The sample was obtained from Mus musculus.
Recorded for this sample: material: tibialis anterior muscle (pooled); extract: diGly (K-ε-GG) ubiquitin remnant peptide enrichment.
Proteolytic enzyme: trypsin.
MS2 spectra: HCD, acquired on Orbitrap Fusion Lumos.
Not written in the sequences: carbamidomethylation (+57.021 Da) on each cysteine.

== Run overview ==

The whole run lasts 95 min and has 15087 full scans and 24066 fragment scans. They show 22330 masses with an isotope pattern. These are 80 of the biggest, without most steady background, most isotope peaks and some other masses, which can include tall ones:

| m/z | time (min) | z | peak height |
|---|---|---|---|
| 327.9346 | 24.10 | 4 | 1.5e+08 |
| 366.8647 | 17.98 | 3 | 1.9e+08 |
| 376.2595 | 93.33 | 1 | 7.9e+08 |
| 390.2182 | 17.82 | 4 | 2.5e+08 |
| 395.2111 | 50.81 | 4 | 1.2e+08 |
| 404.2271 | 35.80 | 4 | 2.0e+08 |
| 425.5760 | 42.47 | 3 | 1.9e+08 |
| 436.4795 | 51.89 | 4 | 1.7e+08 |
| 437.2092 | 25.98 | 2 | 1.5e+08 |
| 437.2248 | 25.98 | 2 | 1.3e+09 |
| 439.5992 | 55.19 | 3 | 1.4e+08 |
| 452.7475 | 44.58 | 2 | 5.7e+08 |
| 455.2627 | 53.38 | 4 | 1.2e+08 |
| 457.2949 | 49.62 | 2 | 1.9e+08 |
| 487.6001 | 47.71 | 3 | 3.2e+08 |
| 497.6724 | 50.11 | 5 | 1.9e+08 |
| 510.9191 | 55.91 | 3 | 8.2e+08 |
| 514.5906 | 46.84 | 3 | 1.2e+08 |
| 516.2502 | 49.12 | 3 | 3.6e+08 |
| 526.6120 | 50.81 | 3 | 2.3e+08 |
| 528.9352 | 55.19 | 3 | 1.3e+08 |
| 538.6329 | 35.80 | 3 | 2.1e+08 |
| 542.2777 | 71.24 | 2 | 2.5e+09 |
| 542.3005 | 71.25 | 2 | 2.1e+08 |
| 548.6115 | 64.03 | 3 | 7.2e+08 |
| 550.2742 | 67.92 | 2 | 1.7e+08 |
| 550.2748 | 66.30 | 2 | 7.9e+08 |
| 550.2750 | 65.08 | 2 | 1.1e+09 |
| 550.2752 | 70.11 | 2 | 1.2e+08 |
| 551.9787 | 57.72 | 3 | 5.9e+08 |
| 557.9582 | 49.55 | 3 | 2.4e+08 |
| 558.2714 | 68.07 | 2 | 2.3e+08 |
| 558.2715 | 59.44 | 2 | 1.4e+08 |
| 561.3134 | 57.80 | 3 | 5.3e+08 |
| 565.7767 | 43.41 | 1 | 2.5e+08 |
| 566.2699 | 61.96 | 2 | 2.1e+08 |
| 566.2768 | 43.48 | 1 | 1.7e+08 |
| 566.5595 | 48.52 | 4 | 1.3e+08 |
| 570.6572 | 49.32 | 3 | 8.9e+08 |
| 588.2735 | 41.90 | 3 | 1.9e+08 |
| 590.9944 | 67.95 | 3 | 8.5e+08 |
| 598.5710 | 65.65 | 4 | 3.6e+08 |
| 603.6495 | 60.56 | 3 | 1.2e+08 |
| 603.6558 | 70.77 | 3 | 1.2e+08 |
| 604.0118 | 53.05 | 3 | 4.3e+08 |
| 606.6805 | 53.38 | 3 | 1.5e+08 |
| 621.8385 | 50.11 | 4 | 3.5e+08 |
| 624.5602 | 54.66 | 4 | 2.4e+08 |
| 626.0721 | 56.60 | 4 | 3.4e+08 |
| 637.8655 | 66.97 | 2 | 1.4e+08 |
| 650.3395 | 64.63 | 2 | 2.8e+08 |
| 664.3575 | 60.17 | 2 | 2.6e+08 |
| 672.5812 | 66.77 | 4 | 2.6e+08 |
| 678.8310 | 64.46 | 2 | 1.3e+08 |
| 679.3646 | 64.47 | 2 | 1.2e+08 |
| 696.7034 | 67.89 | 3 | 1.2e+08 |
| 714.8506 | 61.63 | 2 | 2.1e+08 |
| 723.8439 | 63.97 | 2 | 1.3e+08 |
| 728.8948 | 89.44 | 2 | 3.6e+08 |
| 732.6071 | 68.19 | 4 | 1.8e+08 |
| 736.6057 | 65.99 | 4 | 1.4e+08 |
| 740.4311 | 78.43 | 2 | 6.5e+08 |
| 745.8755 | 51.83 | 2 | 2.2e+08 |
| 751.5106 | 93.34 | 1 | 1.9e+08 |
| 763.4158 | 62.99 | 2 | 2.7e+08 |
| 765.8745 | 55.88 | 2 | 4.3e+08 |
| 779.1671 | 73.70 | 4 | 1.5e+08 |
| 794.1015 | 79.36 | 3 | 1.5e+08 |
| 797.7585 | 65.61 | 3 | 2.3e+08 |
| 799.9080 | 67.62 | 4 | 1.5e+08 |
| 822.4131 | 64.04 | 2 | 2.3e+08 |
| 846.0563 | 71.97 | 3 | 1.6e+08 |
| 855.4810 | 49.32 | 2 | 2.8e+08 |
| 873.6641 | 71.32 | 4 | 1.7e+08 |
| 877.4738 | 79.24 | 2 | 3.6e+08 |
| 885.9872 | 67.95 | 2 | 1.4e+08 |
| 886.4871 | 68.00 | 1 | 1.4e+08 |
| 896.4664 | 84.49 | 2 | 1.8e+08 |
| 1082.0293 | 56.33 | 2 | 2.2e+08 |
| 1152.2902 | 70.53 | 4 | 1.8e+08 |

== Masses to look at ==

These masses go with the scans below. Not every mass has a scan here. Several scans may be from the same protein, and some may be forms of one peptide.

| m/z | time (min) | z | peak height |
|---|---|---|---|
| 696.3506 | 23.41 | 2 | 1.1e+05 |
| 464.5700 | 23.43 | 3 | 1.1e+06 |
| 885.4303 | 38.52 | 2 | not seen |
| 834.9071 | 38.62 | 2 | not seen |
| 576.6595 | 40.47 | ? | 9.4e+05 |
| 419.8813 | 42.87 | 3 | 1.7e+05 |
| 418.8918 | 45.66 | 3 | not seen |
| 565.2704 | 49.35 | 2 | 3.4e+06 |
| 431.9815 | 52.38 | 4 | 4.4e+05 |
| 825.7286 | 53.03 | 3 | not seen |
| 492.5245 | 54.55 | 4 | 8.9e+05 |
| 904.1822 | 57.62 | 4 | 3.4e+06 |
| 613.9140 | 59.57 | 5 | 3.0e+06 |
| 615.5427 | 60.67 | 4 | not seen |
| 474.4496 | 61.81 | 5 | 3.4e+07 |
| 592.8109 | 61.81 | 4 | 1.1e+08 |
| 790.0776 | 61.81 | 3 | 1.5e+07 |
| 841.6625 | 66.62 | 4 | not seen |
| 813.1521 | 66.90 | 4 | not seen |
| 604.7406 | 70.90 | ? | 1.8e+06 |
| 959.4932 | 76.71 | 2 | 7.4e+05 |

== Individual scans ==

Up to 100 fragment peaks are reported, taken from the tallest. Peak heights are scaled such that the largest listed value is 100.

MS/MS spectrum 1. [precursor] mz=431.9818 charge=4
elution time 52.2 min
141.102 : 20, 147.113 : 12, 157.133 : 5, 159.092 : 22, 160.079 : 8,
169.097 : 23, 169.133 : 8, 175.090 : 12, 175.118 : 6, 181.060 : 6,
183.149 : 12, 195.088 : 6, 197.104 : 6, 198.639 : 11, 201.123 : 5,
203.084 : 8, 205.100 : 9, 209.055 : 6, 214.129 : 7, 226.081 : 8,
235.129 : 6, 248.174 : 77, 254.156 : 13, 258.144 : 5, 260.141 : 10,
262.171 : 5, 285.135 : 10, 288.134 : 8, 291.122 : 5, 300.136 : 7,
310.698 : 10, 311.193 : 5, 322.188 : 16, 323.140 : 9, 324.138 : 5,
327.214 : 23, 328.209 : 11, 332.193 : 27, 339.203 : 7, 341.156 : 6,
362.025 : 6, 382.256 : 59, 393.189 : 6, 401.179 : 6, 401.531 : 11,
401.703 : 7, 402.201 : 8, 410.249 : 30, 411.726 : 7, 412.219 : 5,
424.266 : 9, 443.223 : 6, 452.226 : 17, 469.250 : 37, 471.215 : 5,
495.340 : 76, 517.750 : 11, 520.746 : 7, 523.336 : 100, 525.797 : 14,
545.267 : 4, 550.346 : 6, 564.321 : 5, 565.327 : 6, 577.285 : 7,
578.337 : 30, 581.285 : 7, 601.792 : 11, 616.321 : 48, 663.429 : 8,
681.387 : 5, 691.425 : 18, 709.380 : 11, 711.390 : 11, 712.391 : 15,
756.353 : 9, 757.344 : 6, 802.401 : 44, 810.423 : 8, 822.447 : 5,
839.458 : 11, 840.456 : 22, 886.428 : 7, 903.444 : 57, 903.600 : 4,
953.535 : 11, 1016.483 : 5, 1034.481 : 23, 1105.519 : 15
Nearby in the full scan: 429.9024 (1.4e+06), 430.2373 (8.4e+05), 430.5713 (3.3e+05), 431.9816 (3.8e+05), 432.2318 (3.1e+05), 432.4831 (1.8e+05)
Ion assignments:
* 141.10 = internal PA-CO
* 147.11 = y1
* 159.09 = immonium W
* 169.10 = internal PA
* 175.09 = internal AM-CO
* 195.09 = internal HG
* 203.08 = internal AM
* 214.13 = internal GR
* 235.13 = y4²⁺
* 258.14 = y2-NH3
* 260.14 = internal TW-CO
* 262.17 = b5²⁺
* 285.14 = internal FH
* 288.13 = internal TW
* 300.14 = internal PAM
* 310.70 = b6²⁺
* 327.21 = b3
* 332.19 = y3
* 393.19 = y6-NH3²⁺
* 401.53 = y10³⁺
* 401.70 = y6²⁺
* 410.25 = internal GRPV
* 424.27 = b4
* 443.22 = y7-H2O²⁺
* 452.23 = y7²⁺
* 469.25 = y4
* 471.22 = internal WFH
* 495.34 = a5
* 517.75 = y8²⁺
* 523.34 = b5
* 601.79 = y10²⁺
* 616.32 = y5
* 663.43 = a7
* 691.43 = b7
* 802.40 = y6
* 886.43 = y7-NH3
* 903.44 = y7
* 1016.48 = y8-H2O
* 1034.48 = y8
* 1105.52 = y9
Top hit: IGRPVPAMTWFHGQK (prob. 0.99)

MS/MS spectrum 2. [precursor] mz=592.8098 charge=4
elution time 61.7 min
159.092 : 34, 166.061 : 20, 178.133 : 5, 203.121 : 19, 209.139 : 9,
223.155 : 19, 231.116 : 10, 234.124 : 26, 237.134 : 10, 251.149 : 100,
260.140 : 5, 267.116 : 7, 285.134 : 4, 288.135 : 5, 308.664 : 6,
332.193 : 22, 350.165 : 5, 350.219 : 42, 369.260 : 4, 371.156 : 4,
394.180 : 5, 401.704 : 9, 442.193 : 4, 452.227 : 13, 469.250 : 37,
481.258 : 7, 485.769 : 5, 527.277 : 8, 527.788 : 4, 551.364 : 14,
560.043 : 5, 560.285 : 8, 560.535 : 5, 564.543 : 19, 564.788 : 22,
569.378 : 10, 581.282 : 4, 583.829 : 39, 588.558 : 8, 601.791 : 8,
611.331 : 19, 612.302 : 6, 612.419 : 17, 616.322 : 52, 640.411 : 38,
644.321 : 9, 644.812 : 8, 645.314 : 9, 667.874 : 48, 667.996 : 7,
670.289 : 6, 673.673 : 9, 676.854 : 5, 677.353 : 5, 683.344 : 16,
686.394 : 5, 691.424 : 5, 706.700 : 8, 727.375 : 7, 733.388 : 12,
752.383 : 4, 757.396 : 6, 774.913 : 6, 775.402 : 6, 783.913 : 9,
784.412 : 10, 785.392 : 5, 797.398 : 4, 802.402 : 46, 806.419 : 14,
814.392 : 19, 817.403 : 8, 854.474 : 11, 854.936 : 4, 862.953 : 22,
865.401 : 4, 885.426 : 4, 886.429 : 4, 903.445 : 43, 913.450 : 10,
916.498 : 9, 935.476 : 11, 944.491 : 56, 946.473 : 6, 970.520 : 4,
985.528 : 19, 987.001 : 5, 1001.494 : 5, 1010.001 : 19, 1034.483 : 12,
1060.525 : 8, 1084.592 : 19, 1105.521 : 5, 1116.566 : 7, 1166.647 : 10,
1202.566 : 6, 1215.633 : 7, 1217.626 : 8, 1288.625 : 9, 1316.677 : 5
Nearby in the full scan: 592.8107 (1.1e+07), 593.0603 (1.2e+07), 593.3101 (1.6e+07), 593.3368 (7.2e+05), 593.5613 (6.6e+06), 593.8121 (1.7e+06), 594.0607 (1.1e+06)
Relative to scan 1, this peptide measures about 643.31 Da heavier. Shared peaks include that scan's y5, y6, y6²⁺, y7, y7²⁺, y8, y9 and y10²⁺. Moved by the same mass, divided by the ion's charge: scan 1's b3 to 970.52 (b8 here), b5 to 1166.65 (b10 here), b5²⁺ to 583.83 (b10²⁺ here).
Ion assignments:
* 159.09 = immonium W
* 203.12 = internal VM-CO
* 209.14 = internal HV-CO
* 223.16 = a2
* 231.12 = internal VM
* 237.13 = internal HV
* 251.15 = b2
* 260.14 = internal TW-CO
* 285.13 = internal FH
* 288.14 = internal TW
* 308.66 = y5²⁺
* 332.19 = y3
* 350.22 = b3
* 394.18 = internal VMY
* 401.70 = y6²⁺
* 452.23 = y7²⁺
* 469.25 = y4
* 481.26 = b4
* 485.77 = b8²⁺
* 583.83 = b10²⁺
* 588.56 = precursor-NH3⁴⁺
* 601.79 = y10²⁺
* 616.32 = y5
* 644.32 = b5
* 667.87 = b12²⁺
* 673.67 = y17³⁺
* 706.70 = y18³⁺
* 733.39 = b13²⁺
* 752.38 = y19³⁺
* 757.40 = b6
* 774.91 = b14-H2O²⁺
* 775.40 = b14-NH3²⁺
* 783.91 = b14²⁺
* 784.41 = b14²⁺ iso1
* 797.40 = y14-H2O²⁺
* 802.40 = y6
* 806.42 = y14²⁺
* 862.95 = y15²⁺
* 885.43 = y7-H2O
* 886.43 = y7-NH3
* 903.45 = y7
* 935.48 = y16-H2O²⁺
* 944.49 = y16²⁺
* 970.52 = b8
* 1001.49 = y17-NH3²⁺
* 1010.00 = y17²⁺
* 1034.48 = y8
* 1105.52 = y9
* 1166.65 = b10
* 1202.57 = y10
Top hit: LHVMYIGRPVPAMTWFHGQK (prob. 0.99)

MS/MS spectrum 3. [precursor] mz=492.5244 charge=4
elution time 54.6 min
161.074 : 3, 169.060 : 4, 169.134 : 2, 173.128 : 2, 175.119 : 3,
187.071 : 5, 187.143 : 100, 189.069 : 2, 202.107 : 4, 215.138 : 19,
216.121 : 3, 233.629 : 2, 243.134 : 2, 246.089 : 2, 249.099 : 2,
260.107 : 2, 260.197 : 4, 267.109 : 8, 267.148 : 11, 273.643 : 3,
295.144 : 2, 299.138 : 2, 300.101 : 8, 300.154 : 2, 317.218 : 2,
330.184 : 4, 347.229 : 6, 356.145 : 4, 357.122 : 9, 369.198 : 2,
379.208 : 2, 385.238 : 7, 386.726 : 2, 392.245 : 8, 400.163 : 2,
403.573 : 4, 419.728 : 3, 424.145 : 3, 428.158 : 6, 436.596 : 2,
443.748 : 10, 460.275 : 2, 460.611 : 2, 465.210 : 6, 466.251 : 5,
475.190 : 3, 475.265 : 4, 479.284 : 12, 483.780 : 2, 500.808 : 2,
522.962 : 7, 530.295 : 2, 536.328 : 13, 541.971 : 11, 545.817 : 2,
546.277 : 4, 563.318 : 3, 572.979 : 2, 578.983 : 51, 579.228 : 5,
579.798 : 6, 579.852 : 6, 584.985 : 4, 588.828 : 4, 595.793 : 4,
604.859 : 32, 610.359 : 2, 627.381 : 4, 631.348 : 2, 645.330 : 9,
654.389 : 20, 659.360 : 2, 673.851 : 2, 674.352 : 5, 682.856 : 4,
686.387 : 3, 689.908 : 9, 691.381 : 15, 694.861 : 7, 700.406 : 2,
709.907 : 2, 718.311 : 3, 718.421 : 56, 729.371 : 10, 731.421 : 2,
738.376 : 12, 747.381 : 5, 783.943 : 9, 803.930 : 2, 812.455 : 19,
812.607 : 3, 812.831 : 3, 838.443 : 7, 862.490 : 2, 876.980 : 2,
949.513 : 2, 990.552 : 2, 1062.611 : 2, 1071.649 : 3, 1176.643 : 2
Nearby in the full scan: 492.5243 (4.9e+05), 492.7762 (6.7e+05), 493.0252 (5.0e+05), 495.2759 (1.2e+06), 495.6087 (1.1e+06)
Ion assignments:
* 161.07 = internal GM-CO
* 169.06 = internal EG-H2O
* 187.07 = internal EG
* 187.14 = a2
* 189.07 = internal GM
* 215.14 = b2
* 243.13 = internal LE
* 246.09 = internal GMG
* 260.11 = internal MGA
* 260.20 = y2
* 300.15 = internal LEG
* 347.23 = y3
* 379.21 = internal AVHA
* 403.57 = y11³⁺
* 436.60 = y12³⁺
* 460.28 = y13³⁺
* 460.61 = y13³⁺ iso1
* 479.28 = y14³⁺
* 500.81 = y9²⁺
* 522.96 = y15³⁺
* 536.33 = y10²⁺
* 541.97 = y16³⁺
* 584.99 = y17³⁺
* 604.86 = y11²⁺
* 654.39 = y12²⁺
* 689.91 = y13²⁺
* 709.91 = y14-NH3²⁺
* 718.42 = y14²⁺
* 731.42 = y7
* 783.94 = y15²⁺
* 803.93 = y16-NH3²⁺
* 812.46 = y16²⁺
* 876.98 = y17²⁺
* 1071.65 = y10
Top hit: TLEGMGAVHALRGEVVSIK (prob. 0.99)
Likely interfering peptide: FFQM[Oxidation]VGLK, 2+, precursor 493.26. Ions: b2 295.14, y3 317.22, y5 563.32, y6 691.38, y7 838.44

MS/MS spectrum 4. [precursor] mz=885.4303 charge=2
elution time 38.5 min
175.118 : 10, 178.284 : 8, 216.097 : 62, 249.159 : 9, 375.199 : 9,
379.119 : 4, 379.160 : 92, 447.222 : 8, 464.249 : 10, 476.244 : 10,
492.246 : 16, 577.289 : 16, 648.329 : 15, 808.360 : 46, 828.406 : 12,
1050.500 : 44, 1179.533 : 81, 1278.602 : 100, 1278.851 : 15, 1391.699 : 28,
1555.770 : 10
Ion assignments:
* 175.12 = y1
* 216.10 = b2
* 375.20 = y3
* 379.16 = b3
* 464.25 = a4
* 476.24 = y4
* 492.25 = b4
* 577.29 = y5
* 648.33 = y6
* 808.36 = y7
* 1050.50 = y8
* 1179.53 = y9
* 1278.60 = y10
* 1391.70 = y11
Top hit: TNYIVEK[GG]CATTAER (prob. 0.99)

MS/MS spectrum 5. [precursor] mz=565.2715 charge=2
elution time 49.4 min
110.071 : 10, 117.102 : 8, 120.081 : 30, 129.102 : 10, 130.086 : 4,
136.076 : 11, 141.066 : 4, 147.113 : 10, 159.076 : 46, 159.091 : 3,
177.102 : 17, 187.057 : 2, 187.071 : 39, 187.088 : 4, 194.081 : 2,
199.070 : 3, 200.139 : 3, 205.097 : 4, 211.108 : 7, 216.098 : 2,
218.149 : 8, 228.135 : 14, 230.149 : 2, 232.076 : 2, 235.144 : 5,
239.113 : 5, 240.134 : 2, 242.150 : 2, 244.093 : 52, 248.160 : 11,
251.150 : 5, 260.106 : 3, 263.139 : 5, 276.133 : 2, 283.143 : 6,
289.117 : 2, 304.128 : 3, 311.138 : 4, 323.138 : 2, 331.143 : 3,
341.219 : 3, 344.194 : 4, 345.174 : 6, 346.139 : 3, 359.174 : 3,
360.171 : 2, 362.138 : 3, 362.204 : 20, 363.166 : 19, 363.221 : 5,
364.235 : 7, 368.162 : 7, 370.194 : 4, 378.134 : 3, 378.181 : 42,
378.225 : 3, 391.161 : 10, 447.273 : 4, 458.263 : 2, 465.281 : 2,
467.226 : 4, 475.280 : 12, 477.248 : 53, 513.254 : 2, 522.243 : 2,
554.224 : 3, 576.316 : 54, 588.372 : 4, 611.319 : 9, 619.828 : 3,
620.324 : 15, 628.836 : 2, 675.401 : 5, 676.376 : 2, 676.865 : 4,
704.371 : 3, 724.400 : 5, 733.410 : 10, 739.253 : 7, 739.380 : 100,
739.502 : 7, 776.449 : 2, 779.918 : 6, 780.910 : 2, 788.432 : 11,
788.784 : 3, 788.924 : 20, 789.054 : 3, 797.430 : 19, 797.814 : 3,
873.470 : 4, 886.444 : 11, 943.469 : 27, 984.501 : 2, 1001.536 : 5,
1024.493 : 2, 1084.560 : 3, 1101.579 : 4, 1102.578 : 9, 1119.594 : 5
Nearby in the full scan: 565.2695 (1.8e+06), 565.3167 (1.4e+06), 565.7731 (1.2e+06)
Ion assignments:
* 120.08 = immonium F
* 129.10 = y1-H2O
* 130.09 = y1-NH3
* 136.08 = immonium Y
* 147.11 = y1
* 159.08 = a2
* 177.10 = internal GF-CO
* 187.07 = b2
* 200.14 = y2-H2O
* 205.10 = internal GF
* 216.10 = a3
* 218.15 = y2
* 232.08 = internal CA
* 235.14 = internal YV-CO
* 244.09 = b3
* 260.11 = internal VC
* 263.14 = internal YV
* 276.13 = internal AGF
* 283.14 = internal FY-CO
* 311.14 = internal FY
* 331.14 = internal VCA
* 359.17 = internal VVC
* 360.17 = y3-H2O
* 363.17 = a4
* 368.16 = internal GFY
* 370.19 = y6²⁺
* 378.18 = y3
* 391.16 = b4
* 467.23 = internal GFYV
* 477.25 = y4
* 554.22 = b5
* 576.32 = y5
* 739.38 = y6
* 886.44 = y7
* 943.47 = y8
Top hit: DAGFYVVCAK (prob. 0.99)

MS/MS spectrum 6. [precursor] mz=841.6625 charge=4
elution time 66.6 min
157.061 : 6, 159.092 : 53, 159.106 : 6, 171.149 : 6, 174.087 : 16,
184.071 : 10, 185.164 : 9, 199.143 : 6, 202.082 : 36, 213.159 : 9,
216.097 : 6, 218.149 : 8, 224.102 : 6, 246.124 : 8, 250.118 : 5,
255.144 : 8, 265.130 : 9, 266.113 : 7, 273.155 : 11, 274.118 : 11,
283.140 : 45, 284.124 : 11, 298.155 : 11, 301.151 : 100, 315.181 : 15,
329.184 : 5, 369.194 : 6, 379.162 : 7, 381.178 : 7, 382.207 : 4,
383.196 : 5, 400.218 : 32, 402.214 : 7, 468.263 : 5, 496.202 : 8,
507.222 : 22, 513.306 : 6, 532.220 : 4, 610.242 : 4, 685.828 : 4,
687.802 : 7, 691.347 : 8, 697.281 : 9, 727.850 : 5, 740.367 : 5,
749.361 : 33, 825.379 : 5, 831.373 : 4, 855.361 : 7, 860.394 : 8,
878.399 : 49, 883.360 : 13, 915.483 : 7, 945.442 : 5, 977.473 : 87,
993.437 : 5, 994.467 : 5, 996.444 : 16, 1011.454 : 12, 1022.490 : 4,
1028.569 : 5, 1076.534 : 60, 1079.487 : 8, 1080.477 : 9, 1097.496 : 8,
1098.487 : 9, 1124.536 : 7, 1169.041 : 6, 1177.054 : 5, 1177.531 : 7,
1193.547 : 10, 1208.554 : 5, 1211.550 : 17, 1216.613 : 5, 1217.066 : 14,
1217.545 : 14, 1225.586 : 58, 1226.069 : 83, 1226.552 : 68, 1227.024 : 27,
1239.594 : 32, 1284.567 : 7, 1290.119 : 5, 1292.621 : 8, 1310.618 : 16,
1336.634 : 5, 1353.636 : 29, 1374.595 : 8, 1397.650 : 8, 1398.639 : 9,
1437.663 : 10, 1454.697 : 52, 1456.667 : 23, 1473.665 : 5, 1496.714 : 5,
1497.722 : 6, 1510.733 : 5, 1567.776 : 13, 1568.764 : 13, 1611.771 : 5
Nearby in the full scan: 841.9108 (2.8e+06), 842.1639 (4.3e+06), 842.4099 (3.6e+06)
Ion assignments:
* 159.09 = immonium W
* 171.15 = internal VV-CO
* 174.09 = a2
* 184.07 = b2-H2O
* 185.16 = internal VI-CO
* 199.14 = internal VV
* 202.08 = b2
* 213.16 = internal VI
* 216.10 = internal TN
* 218.15 = y2
* 246.12 = internal SW-CO
* 273.16 = a3
* 274.12 = internal SW
* 283.14 = b3-H2O
* 284.12 = b3-NH3
* 301.15 = b3
* 315.18 = internal WK
* 329.18 = y3-H2O
* 379.16 = internal TNY
* 381.18 = internal PPAD
* 382.21 = b4-H2O
* 383.20 = b4-NH3
* 400.22 = b4
* 402.21 = internal SWK
* 496.20 = internal PPADD
* 507.22 = y4
* 513.31 = b5
* 532.22 = internal EK[GG]C
* 727.85 = y11²⁺
* 749.36 = y5
* 860.39 = y6-H2O
* 878.40 = y6
* 977.47 = y7
* 1076.53 = y8
* 1177.05 = y20²⁺
* 1217.07 = y21-NH3²⁺
* 1225.59 = y21²⁺
* 1239.59 = y9
* 1336.63 = y10-NH3
* 1353.64 = y10
* 1437.66 = y11-NH3
* 1454.70 = y11
* 1567.78 = y12
Top hit: NSVVISWKPPADDGGSWITNYVVEK[GG]CEAK (prob. 0.99)

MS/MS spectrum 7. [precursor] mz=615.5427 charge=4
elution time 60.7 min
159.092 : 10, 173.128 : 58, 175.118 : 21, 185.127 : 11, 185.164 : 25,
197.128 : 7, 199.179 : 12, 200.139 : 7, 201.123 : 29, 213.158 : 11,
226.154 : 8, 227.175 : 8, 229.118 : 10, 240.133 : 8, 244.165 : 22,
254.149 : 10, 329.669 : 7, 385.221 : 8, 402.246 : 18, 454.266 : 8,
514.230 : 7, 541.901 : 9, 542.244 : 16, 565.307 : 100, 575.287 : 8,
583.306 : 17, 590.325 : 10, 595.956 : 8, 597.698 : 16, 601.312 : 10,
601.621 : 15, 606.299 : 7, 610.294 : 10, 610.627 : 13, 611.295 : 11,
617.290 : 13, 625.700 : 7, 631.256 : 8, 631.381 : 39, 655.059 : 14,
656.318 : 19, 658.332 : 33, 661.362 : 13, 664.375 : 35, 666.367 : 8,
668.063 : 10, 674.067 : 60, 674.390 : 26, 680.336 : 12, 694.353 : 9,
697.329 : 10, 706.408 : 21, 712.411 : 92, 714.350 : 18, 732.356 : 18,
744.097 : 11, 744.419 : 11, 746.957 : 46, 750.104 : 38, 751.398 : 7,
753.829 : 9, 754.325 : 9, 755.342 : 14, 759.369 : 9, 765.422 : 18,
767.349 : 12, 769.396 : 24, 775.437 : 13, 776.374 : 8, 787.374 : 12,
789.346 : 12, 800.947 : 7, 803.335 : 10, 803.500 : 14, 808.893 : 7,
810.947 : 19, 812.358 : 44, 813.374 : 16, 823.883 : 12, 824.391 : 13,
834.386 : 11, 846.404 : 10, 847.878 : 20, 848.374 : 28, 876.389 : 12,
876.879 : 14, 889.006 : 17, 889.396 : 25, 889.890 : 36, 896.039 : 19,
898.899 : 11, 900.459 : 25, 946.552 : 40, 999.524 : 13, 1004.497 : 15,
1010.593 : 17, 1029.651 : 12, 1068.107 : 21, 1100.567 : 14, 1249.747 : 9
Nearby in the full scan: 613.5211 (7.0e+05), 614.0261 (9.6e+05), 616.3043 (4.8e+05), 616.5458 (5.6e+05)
Ion assignments:
* 175.12 = y1
* 385.22 = y3-NH3
* 402.25 = y3
* 565.31 = y4
* 611.30 = precursor-NH3⁴⁺
* 656.32 = b6
* 664.38 = y5
* 697.33 = b13²⁺
* 751.40 = b7-H2O
* 753.83 = y13²⁺
* 754.33 = y13²⁺ iso1
* 765.42 = y6
* 769.40 = b7
* 789.35 = y14²⁺
* 803.34 = b15-H2O²⁺
* 812.36 = b15²⁺
* 847.88 = b16²⁺
* 848.37 = b16²⁺ iso1
* 889.40 = b17-H2O²⁺
* 889.89 = b17-NH3²⁺
Top hit: GGYHQLIIASVTDDDATVYQVR + a calcium ion in place of two protons (+37.947 Da) (site open) (prob. 0.90)

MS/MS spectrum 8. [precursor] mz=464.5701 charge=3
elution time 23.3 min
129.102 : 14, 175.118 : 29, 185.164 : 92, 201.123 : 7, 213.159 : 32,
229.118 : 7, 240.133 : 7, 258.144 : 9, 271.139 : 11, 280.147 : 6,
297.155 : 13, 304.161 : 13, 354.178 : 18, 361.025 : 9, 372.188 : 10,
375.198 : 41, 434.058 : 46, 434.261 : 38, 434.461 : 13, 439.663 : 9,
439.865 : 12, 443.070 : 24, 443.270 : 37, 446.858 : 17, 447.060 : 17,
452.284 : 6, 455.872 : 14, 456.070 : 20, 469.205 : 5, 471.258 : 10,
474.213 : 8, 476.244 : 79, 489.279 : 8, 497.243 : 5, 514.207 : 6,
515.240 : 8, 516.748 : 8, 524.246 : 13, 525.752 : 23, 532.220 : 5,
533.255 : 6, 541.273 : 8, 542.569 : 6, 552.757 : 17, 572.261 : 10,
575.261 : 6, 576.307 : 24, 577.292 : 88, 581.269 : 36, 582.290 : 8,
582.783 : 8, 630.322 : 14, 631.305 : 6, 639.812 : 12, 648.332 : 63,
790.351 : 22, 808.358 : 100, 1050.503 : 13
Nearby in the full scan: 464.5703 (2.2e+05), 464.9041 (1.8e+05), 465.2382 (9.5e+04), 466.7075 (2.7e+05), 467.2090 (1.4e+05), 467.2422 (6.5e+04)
Against scan 4, the neutral mass is about 378.16 Da lighter. Recurring here: scan 4's y1, y3, y4, y5, y6, y7 and y8.
Ion assignments:
* 175.12 = y1
* 185.16 = a2
* 201.12 = internal VE-CO
* 213.16 = b2
* 229.12 = internal VE
* 280.15 = y5-H2O²⁺
* 304.16 = y2
* 354.18 = internal EK[GG]-H2O
* 372.19 = internal EK[GG]
* 375.20 = y3
* 471.26 = internal VEK[GG]
* 474.21 = internal K[GG]CA
* 476.24 = y4
* 514.21 = internal EK[GG]C-H2O
* 516.75 = y8-H2O²⁺
* 525.75 = y8²⁺
* 532.22 = internal EK[GG]C
* 575.26 = internal K[GG]CAT
* 577.29 = y5
* 581.27 = y9-H2O²⁺
* 630.32 = y6-H2O
* 631.31 = y6-NH3
* 639.81 = y10²⁺
* 648.33 = y6
* 790.35 = y7-H2O
* 808.36 = y7
* 1050.50 = y8
Top hit: IVEK[GG]CATTAER (prob. 0.99)

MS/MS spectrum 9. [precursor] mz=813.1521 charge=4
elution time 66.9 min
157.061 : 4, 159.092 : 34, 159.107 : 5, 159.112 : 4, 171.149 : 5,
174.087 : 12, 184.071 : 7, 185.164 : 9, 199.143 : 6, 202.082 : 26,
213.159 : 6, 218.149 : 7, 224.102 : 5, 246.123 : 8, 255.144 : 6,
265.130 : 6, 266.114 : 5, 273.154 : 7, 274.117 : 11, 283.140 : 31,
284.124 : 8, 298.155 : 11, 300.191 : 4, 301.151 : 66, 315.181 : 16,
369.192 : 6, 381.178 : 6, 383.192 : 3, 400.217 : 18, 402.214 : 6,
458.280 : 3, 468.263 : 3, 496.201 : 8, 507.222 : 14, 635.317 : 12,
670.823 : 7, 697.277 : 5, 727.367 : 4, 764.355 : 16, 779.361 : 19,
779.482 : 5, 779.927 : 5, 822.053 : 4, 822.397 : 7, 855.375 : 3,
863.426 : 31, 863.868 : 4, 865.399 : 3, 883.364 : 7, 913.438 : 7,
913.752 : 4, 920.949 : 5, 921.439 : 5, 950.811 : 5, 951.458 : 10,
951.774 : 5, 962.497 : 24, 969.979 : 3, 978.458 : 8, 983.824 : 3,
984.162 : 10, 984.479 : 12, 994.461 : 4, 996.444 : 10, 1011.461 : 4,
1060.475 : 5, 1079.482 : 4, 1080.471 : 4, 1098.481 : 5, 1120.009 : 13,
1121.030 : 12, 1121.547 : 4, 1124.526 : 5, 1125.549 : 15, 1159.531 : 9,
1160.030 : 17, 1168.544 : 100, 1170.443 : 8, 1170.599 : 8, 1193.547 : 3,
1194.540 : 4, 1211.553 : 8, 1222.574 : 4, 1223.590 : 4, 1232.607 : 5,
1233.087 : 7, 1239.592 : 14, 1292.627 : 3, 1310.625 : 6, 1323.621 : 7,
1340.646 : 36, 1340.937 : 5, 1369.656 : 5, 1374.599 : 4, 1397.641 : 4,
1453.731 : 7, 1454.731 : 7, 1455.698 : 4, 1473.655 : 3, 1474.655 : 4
Against scan 6, this peptide measures about 114.04 Da lighter. Recurring here: scan 6's b2, b3, b4, y2 and y4. Moved by the same mass: scan 6's y5 to 635.32, y6 to 764.36, y7 to 863.43, y8 to 962.50, y9 to 1125.55.
Ion assignments:
* 159.09 = immonium W
* 171.15 = internal VV-CO
* 174.09 = a2
* 184.07 = b2-H2O
* 185.16 = internal VI-CO
* 199.14 = internal VV
* 202.08 = b2
* 213.16 = internal VI
* 218.15 = y2
* 246.12 = internal SW-CO
* 273.15 = a3
* 274.12 = internal SW
* 283.14 = b3-H2O
* 284.12 = b3-NH3
* 300.19 = internal VIS
* 301.15 = b3
* 315.18 = internal WK
* 381.18 = internal PPAD
* 383.19 = b4-NH3
* 400.22 = b4
* 402.21 = internal SWK
* 496.20 = internal PPADD
* 507.22 = y4
* 635.32 = y5
* 670.82 = y11²⁺
* 727.37 = y12²⁺
* 764.36 = y6
* 779.36 = y21³⁺
* 822.05 = y22³⁺
* 863.43 = y7
* 920.95 = y16²⁺
* 950.81 = y25³⁺
* 962.50 = y8
* 978.46 = y17²⁺
* 983.82 = y26³⁺
* 984.16 = y26³⁺ iso1
* 1120.01 = y20²⁺
* 1125.55 = y9
* 1159.53 = y21-H2O²⁺
* 1160.03 = y21-NH3²⁺
* 1168.54 = y21²⁺
* 1222.57 = y10-NH3
* 1223.59 = y22-H2O²⁺
* 1232.61 = y22²⁺
* 1239.59 = y10
* 1323.62 = y11-NH3
* 1340.65 = y11
* 1453.73 = y12
* 1454.73 = y12 iso1
Top hit: NSVVISWKPPADDGGSWITNYVVEKCEAK (prob. 0.99)

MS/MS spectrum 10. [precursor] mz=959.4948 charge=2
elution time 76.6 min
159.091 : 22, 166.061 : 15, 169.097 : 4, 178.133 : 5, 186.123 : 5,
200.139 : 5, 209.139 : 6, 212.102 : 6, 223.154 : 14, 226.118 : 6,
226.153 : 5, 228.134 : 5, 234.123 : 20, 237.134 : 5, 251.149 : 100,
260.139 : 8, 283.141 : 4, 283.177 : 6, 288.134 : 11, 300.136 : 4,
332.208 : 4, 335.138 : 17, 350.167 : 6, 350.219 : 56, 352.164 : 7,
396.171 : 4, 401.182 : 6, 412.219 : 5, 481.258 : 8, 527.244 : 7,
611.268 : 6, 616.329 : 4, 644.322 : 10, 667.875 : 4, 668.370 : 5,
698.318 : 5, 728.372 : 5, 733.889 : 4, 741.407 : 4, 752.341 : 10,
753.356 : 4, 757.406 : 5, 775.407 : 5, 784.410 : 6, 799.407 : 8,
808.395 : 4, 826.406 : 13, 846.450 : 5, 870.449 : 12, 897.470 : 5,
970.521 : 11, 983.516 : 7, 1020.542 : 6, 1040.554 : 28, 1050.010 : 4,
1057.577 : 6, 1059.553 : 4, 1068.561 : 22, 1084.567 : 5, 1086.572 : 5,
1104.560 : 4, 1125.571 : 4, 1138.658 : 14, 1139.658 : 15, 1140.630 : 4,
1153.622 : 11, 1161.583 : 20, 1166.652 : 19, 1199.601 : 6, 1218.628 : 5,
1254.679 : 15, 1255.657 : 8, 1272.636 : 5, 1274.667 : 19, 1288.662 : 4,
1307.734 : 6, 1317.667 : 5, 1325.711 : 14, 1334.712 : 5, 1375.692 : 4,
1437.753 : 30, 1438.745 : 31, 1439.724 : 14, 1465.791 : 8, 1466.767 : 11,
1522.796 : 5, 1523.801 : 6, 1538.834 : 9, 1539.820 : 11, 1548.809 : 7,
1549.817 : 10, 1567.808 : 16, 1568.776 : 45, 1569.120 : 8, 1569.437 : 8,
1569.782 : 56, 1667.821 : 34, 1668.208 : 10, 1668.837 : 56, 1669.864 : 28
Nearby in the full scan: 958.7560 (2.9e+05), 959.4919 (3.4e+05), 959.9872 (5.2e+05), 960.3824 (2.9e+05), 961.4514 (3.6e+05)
Against scan 2, this peptide measures about 450.24 Da lighter. Recurring here: scan 2's b2, b3, b4, b5, b6, b8, b10 and b12²⁺. Shifted by that mass: scan 2's y6 to 352.16 (y2 here), y10 to 752.34 (y6 here).
Ion assignments:
* 159.09 = immonium W
* 223.15 = a2
* 251.15 = b2
* 300.14 = internal PAM
* 332.21 = b3-H2O
* 350.22 = b3
* 352.16 = y2
* 401.18 = internal PAMT
* 481.26 = b4
* 616.33 = a5
* 644.32 = b5
* 667.88 = b12²⁺
* 752.34 = y6
* 757.41 = b6
* 775.41 = b14-NH3²⁺
* 970.52 = b8
* 1104.56 = y9
* 1138.66 = a10
* 1139.66 = a10 iso1
* 1161.58 = y10
* 1166.65 = b10
* 1274.67 = y11
* 1437.75 = y12
* 1438.75 = y12 iso1
* 1465.79 = b13
* 1548.81 = b14-H2O
* 1549.82 = b14-NH3
* 1568.78 = y13
* 1569.78 = y13 iso1
* 1667.82 = y14
* 1668.84 = y14 iso1
Top hit: LHVMYIGRPVPAMTWF (prob. 0.99)

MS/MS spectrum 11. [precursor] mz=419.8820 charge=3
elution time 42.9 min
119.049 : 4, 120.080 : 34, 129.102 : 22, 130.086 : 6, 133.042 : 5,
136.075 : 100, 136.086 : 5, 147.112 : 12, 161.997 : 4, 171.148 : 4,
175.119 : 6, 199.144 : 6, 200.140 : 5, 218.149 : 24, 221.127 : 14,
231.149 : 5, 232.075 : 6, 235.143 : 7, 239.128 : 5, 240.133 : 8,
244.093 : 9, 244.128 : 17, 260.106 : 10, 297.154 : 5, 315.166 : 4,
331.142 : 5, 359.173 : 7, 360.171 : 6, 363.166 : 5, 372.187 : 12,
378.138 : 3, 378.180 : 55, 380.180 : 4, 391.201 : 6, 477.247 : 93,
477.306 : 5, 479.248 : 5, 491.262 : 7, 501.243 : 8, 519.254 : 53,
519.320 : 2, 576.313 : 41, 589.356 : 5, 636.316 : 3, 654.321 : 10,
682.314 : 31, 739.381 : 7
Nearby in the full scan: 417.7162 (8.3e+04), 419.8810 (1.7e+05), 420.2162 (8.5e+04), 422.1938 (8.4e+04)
Relative to scan 5, the neutral mass is about 128.10 Da heavier. Recurring here: that scan's y1, y2, y3, y4, y5 and y6. Moved by the same mass: scan 5's b2 to 315.17 (b3 here), b3 to 372.19 (b4 here), b4 to 519.25 (b5 here), b5 to 682.31 (b6 here).
Ion assignments:
* 120.08 = immonium F
* 129.10 = y1-H2O
* 130.09 = y1-NH3
* 133.04 = immonium C(cam)
* 136.08 = immonium Y
* 147.11 = y1
* 171.15 = internal VV-CO
* 199.14 = internal VV
* 200.14 = y2-H2O
* 218.15 = y2
* 232.08 = internal CA
* 239.13 = y4²⁺
* 244.09 = internal DAG
* 244.13 = b2
* 260.11 = internal VC
* 297.15 = b3-H2O
* 315.17 = b3
* 331.14 = internal VCA
* 359.17 = internal VVC
* 360.17 = y3-H2O
* 372.19 = b4
* 378.18 = y3
* 391.20 = b7²⁺
* 477.25 = y4
* 491.26 = a5
* 501.24 = b5-H2O
* 519.25 = b5
* 576.31 = y5
* 654.32 = a6
* 682.31 = b6
* 739.38 = y6
Top hit: KDAGFYVVCAK (prob. 0.99)

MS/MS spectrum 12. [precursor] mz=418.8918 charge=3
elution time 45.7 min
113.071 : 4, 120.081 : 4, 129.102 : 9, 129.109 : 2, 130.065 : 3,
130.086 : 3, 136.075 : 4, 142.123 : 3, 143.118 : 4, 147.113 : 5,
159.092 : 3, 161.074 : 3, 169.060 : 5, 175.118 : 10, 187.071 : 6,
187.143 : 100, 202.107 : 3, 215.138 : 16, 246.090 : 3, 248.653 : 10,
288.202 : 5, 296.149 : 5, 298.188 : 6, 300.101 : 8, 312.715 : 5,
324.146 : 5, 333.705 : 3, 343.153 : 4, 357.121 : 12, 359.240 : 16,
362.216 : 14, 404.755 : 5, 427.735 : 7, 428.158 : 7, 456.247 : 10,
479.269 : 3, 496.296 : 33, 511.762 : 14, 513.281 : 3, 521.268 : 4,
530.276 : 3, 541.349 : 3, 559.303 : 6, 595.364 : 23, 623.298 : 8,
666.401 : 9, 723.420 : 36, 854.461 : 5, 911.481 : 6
Relative to scan 3, the neutral mass is about 712.41 Da lighter. Recurring here: that scan's b2. Moved by the same mass, divided by the ion's charge: scan 3's y10 to 359.24 (y3 here), y11²⁺ to 248.65 (y4²⁺ here), y12²⁺ to 298.19 (y5²⁺ here), y13²⁺ to 333.71 (y6²⁺ here), y14²⁺ to 362.22 (y7²⁺ here).
Ion assignments:
* 169.06 = internal EG-H2O
* 175.12 = y1
* 187.07 = internal EG
* 187.14 = a2
* 215.14 = b2
* 246.09 = internal GMG
* 248.65 = y4²⁺
* 288.20 = y2
* 298.19 = y5²⁺
* 333.71 = y6²⁺
* 359.24 = y3
* 362.22 = y7²⁺
* 427.74 = y8²⁺
* 456.25 = y9²⁺
* 479.27 = y4-NH3
* 496.30 = y4
* 511.76 = y10-H2O²⁺
* 595.36 = y5
* 666.40 = y6
* 723.42 = y7
* 854.46 = y8
* 911.48 = y9
Top hit: TLEGMGAVHALR (prob. 0.99)

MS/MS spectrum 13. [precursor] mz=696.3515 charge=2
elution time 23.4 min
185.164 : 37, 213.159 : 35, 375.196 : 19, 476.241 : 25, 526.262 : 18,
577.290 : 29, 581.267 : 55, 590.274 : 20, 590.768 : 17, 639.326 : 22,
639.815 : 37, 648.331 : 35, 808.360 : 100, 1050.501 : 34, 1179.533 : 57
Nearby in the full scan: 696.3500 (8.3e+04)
The same neutral mass as scan 8, at another charge and at about the same time. Recurring here: that scan's b2, y3, y4, y5, y6, y7, y8 and y10²⁺.
Ion assignments:
* 185.16 = a2
* 213.16 = b2
* 375.20 = y3
* 476.24 = y4
* 577.29 = y5
* 581.27 = y9-H2O²⁺
* 590.27 = y9²⁺
* 639.82 = y10²⁺
* 648.33 = y6
* 808.36 = y7
* 1050.50 = y8
* 1179.53 = y9
Top hit: IVEK[GG]CATTAER (prob. 0.99)

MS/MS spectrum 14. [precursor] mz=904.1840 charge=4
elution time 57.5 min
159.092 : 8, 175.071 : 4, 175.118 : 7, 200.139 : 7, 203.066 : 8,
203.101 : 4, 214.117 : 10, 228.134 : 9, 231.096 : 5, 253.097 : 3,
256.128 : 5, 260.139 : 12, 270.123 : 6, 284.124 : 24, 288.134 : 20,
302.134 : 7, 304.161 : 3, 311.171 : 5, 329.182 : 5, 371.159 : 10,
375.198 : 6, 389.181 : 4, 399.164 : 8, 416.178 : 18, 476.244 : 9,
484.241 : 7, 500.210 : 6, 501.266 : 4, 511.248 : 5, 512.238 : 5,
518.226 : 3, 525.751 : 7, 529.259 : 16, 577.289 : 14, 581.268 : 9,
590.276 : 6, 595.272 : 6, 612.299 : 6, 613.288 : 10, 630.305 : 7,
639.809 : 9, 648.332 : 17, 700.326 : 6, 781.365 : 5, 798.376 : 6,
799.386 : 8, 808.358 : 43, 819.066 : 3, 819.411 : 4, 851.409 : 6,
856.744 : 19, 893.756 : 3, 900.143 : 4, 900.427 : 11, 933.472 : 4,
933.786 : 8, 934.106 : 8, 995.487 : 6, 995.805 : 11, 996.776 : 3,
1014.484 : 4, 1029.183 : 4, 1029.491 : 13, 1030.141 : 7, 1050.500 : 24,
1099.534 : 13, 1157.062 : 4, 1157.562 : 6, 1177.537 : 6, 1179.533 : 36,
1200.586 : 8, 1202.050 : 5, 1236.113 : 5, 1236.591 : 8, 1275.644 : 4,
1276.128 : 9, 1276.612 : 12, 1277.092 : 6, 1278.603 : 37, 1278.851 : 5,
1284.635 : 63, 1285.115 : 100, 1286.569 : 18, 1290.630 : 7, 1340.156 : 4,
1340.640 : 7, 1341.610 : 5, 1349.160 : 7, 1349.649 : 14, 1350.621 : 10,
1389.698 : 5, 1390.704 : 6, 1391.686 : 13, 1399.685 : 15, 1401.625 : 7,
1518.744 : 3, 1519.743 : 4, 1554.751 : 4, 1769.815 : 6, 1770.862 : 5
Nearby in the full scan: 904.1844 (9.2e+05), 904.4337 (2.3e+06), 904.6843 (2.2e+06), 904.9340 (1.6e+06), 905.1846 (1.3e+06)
Against scan 4, this peptide measures about 1843.86 Da heavier. Shared peaks include scan 4's y4, y5, y6, y7, y8, y9, y10 and y11.
Ion assignments:
* 159.09 = immonium W
* 175.07 = a2
* 175.12 = y1
* 200.14 = internal NL-CO
* 203.07 = b2
* 203.10 = internal TT
* 214.12 = internal VN
* 228.13 = internal NL
* 231.10 = internal TE
* 256.13 = internal PAS
* 260.14 = internal TW-CO
* 270.12 = internal TW-H2O
* 284.12 = b3-H2O
* 288.13 = internal TW
* 302.13 = b3
* 304.16 = y2
* 311.17 = internal NLT-H2O
* 329.18 = internal NLT
* 375.20 = y3
* 389.18 = internal TWT
* 416.18 = b4
* 476.24 = y4
* 501.27 = a5
* 511.25 = b5-H2O
* 512.24 = b5-NH3
* 518.23 = internal TWTE
* 525.75 = y8²⁺
* 529.26 = b5
* 577.29 = y5
* 581.27 = y9-H2O²⁺
* 590.28 = y9²⁺
* 612.30 = b6-H2O
* 613.29 = b6-NH3
* 630.31 = b6
* 639.81 = y10²⁺
* 648.33 = y6
* 798.38 = b7-H2O
* 808.36 = y7
* 856.74 = y23³⁺
* 900.43 = b8-NH3
* 995.49 = y26³⁺
* 1050.50 = y8
* 1099.53 = y19²⁺
* 1157.06 = y20²⁺
* 1157.56 = y20²⁺ iso1
* 1179.53 = y9
* 1200.59 = y21²⁺
* 1236.11 = y22²⁺
* 1276.13 = y23-NH3²⁺
* 1278.60 = y10
* 1284.64 = y23²⁺
* 1340.16 = y24-H2O²⁺
* 1340.64 = y24-NH3²⁺
* 1349.16 = y24²⁺
* 1391.69 = y11
* 1399.69 = y25²⁺
* 1554.75 = y12
* 1769.82 = y14
Top hit: DSVNLTWTEPASDGGSKVTNYIVEK[GG]CATTAER (prob. 0.99)

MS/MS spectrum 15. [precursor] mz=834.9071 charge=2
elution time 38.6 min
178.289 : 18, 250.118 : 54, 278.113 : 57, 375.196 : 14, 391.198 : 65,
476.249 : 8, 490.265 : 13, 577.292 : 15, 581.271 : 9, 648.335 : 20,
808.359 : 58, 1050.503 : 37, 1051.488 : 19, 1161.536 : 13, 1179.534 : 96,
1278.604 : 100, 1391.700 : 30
Relative to scan 4, this peptide measures about 101.05 Da lighter. The peaks in common include scan 4's y4, y5, y6, y7, y8, y9, y10 and y11. Shifted by that mass: that scan's b3 to 278.11 (b2 here), b4 to 391.20 (b3 here).
Ion assignments:
* 250.12 = a2
* 278.11 = b2
* 375.20 = y3
* 391.20 = b3
* 476.25 = y4
* 490.27 = b4
* 577.29 = y5
* 581.27 = y9-H2O²⁺
* 648.34 = y6
* 808.36 = y7
* 1050.50 = y8
* 1161.54 = y9-H2O
* 1179.53 = y9
* 1278.60 = y10
* 1391.70 = y11
Top hit: NYIVEK[GG]CATTAER (prob. 0.99)

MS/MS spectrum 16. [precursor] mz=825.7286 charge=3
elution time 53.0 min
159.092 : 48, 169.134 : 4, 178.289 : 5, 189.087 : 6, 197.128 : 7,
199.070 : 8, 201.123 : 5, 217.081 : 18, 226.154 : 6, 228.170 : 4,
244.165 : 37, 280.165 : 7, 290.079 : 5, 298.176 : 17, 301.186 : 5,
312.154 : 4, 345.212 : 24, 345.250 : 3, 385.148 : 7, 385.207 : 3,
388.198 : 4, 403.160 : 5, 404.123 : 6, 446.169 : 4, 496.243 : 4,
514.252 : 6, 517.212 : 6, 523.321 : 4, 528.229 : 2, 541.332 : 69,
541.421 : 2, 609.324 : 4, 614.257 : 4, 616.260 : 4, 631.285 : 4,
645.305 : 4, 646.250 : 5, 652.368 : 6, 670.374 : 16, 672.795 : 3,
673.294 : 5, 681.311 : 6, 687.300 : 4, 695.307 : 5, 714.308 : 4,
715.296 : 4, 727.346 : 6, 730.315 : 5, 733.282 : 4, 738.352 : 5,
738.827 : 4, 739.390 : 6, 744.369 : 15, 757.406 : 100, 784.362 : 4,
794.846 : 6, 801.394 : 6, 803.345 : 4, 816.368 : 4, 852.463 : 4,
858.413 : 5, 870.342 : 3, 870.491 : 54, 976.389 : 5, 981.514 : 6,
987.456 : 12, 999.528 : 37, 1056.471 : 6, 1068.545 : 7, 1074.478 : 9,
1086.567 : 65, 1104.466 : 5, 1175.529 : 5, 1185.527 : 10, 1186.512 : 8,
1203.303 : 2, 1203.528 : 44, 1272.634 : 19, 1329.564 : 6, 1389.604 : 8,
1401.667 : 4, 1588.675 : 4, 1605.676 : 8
Ion assignments:
* 159.09 = immonium W
* 169.13 = internal PV-CO
* 189.09 = internal ES-CO
* 197.13 = internal PV
* 199.07 = internal ES-H2O
* 201.12 = internal IS
* 217.08 = internal ES
* 226.15 = y2-H2O
* 228.17 = b2
* 244.17 = y2
* 280.17 = internal PVT-H2O
* 290.08 = internal CE
* 298.18 = internal PVT
* 345.21 = y3
* 385.15 = internal SEW-H2O
* 388.20 = b3
* 403.16 = internal SEW
* 404.12 = internal CEN
* 523.32 = y5-H2O
* 541.33 = y5
* 614.26 = b5-NH3
* 631.29 = b5
* 652.37 = y6-H2O
* 670.37 = y6
* 695.31 = b12²⁺
* 727.35 = b6-NH3
* 730.32 = b13-NH3²⁺
* 738.83 = b13²⁺
* 739.39 = y7-H2O
* 744.37 = b6
* 757.41 = y7
* 784.36 = b7-NH3
* 801.39 = b7
* 803.35 = b14²⁺
* 858.41 = b8
* 870.49 = y8
* 981.51 = y9-H2O
* 987.46 = b9
* 999.53 = y9
* 1056.47 = b10-H2O
* 1068.55 = y10-H2O
* 1074.48 = b10
* 1086.57 = y10
* 1175.53 = a11
* 1185.53 = b11-H2O
* 1186.51 = b11-NH3
* 1203.53 = b11
* 1272.63 = y11
* 1389.60 = b12
* 1605.68 = b14
Top hit: VKCENLGGESEWSEISEPVTPK (prob. 0.99)

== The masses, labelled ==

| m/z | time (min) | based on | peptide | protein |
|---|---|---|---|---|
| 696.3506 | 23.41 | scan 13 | IVEK[GG]CATTAER | Ttn |
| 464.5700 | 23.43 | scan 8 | IVEK[GG]CATTAER | Ttn |
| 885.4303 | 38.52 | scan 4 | TNYIVEK[GG]CATTAER | Ttn |
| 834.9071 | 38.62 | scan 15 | NYIVEK[GG]CATTAER | Ttn |
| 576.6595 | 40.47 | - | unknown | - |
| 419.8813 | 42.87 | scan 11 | KDAGFYVVCAK | Ttn |
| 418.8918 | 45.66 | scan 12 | TLEGMGAVHALR | Ttn |
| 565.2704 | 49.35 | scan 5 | DAGFYVVCAK | Ttn |
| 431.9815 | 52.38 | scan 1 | IGRPVPAMTWFHGQK | Ttn |
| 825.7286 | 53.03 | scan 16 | VKCENLGGESEWSEISEPVTPK | Ttn |
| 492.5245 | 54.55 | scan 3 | TLEGMGAVHALRGEVVSIK | Ttn |
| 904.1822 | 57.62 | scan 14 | DSVNLTWTEPASDGGSKVTNYIVEK[GG]CATTAER | Ttn |
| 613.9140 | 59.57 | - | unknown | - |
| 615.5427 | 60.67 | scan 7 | GGYHQLIIASVTDDDATVYQVR, carrying a calcium ion in place of two protons (+37.947 Da) at an undetermined site | Ttn |
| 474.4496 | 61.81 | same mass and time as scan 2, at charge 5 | LHVMYIGRPVPAMTWFHGQK | Ttn |
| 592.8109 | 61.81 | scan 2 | LHVMYIGRPVPAMTWFHGQK | Ttn |
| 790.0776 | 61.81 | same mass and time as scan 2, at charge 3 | LHVMYIGRPVPAMTWFHGQK | Ttn |
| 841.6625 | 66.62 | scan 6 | NSVVISWKPPADDGGSWITNYVVEK[GG]CEAK | Ttn |
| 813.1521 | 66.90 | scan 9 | NSVVISWKPPADDGGSWITNYVVEKCEAK | Ttn |
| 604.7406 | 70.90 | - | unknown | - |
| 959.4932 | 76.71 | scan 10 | LHVMYIGRPVPAMTWF | Ttn |

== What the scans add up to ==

- Scans 1, 2, 3, 4, 5, 6, 7, 8, 9, 10, 11, 12, 13, 14, 15 and 16: 14 peptides of Titin (Ttn, A2ASS6). These scans cover residues 32437-32456, 32527-32555, 32688-32709, 32771-32792, 32819-32837, 32883-32893 and 32925-32956 of its 35213 residues.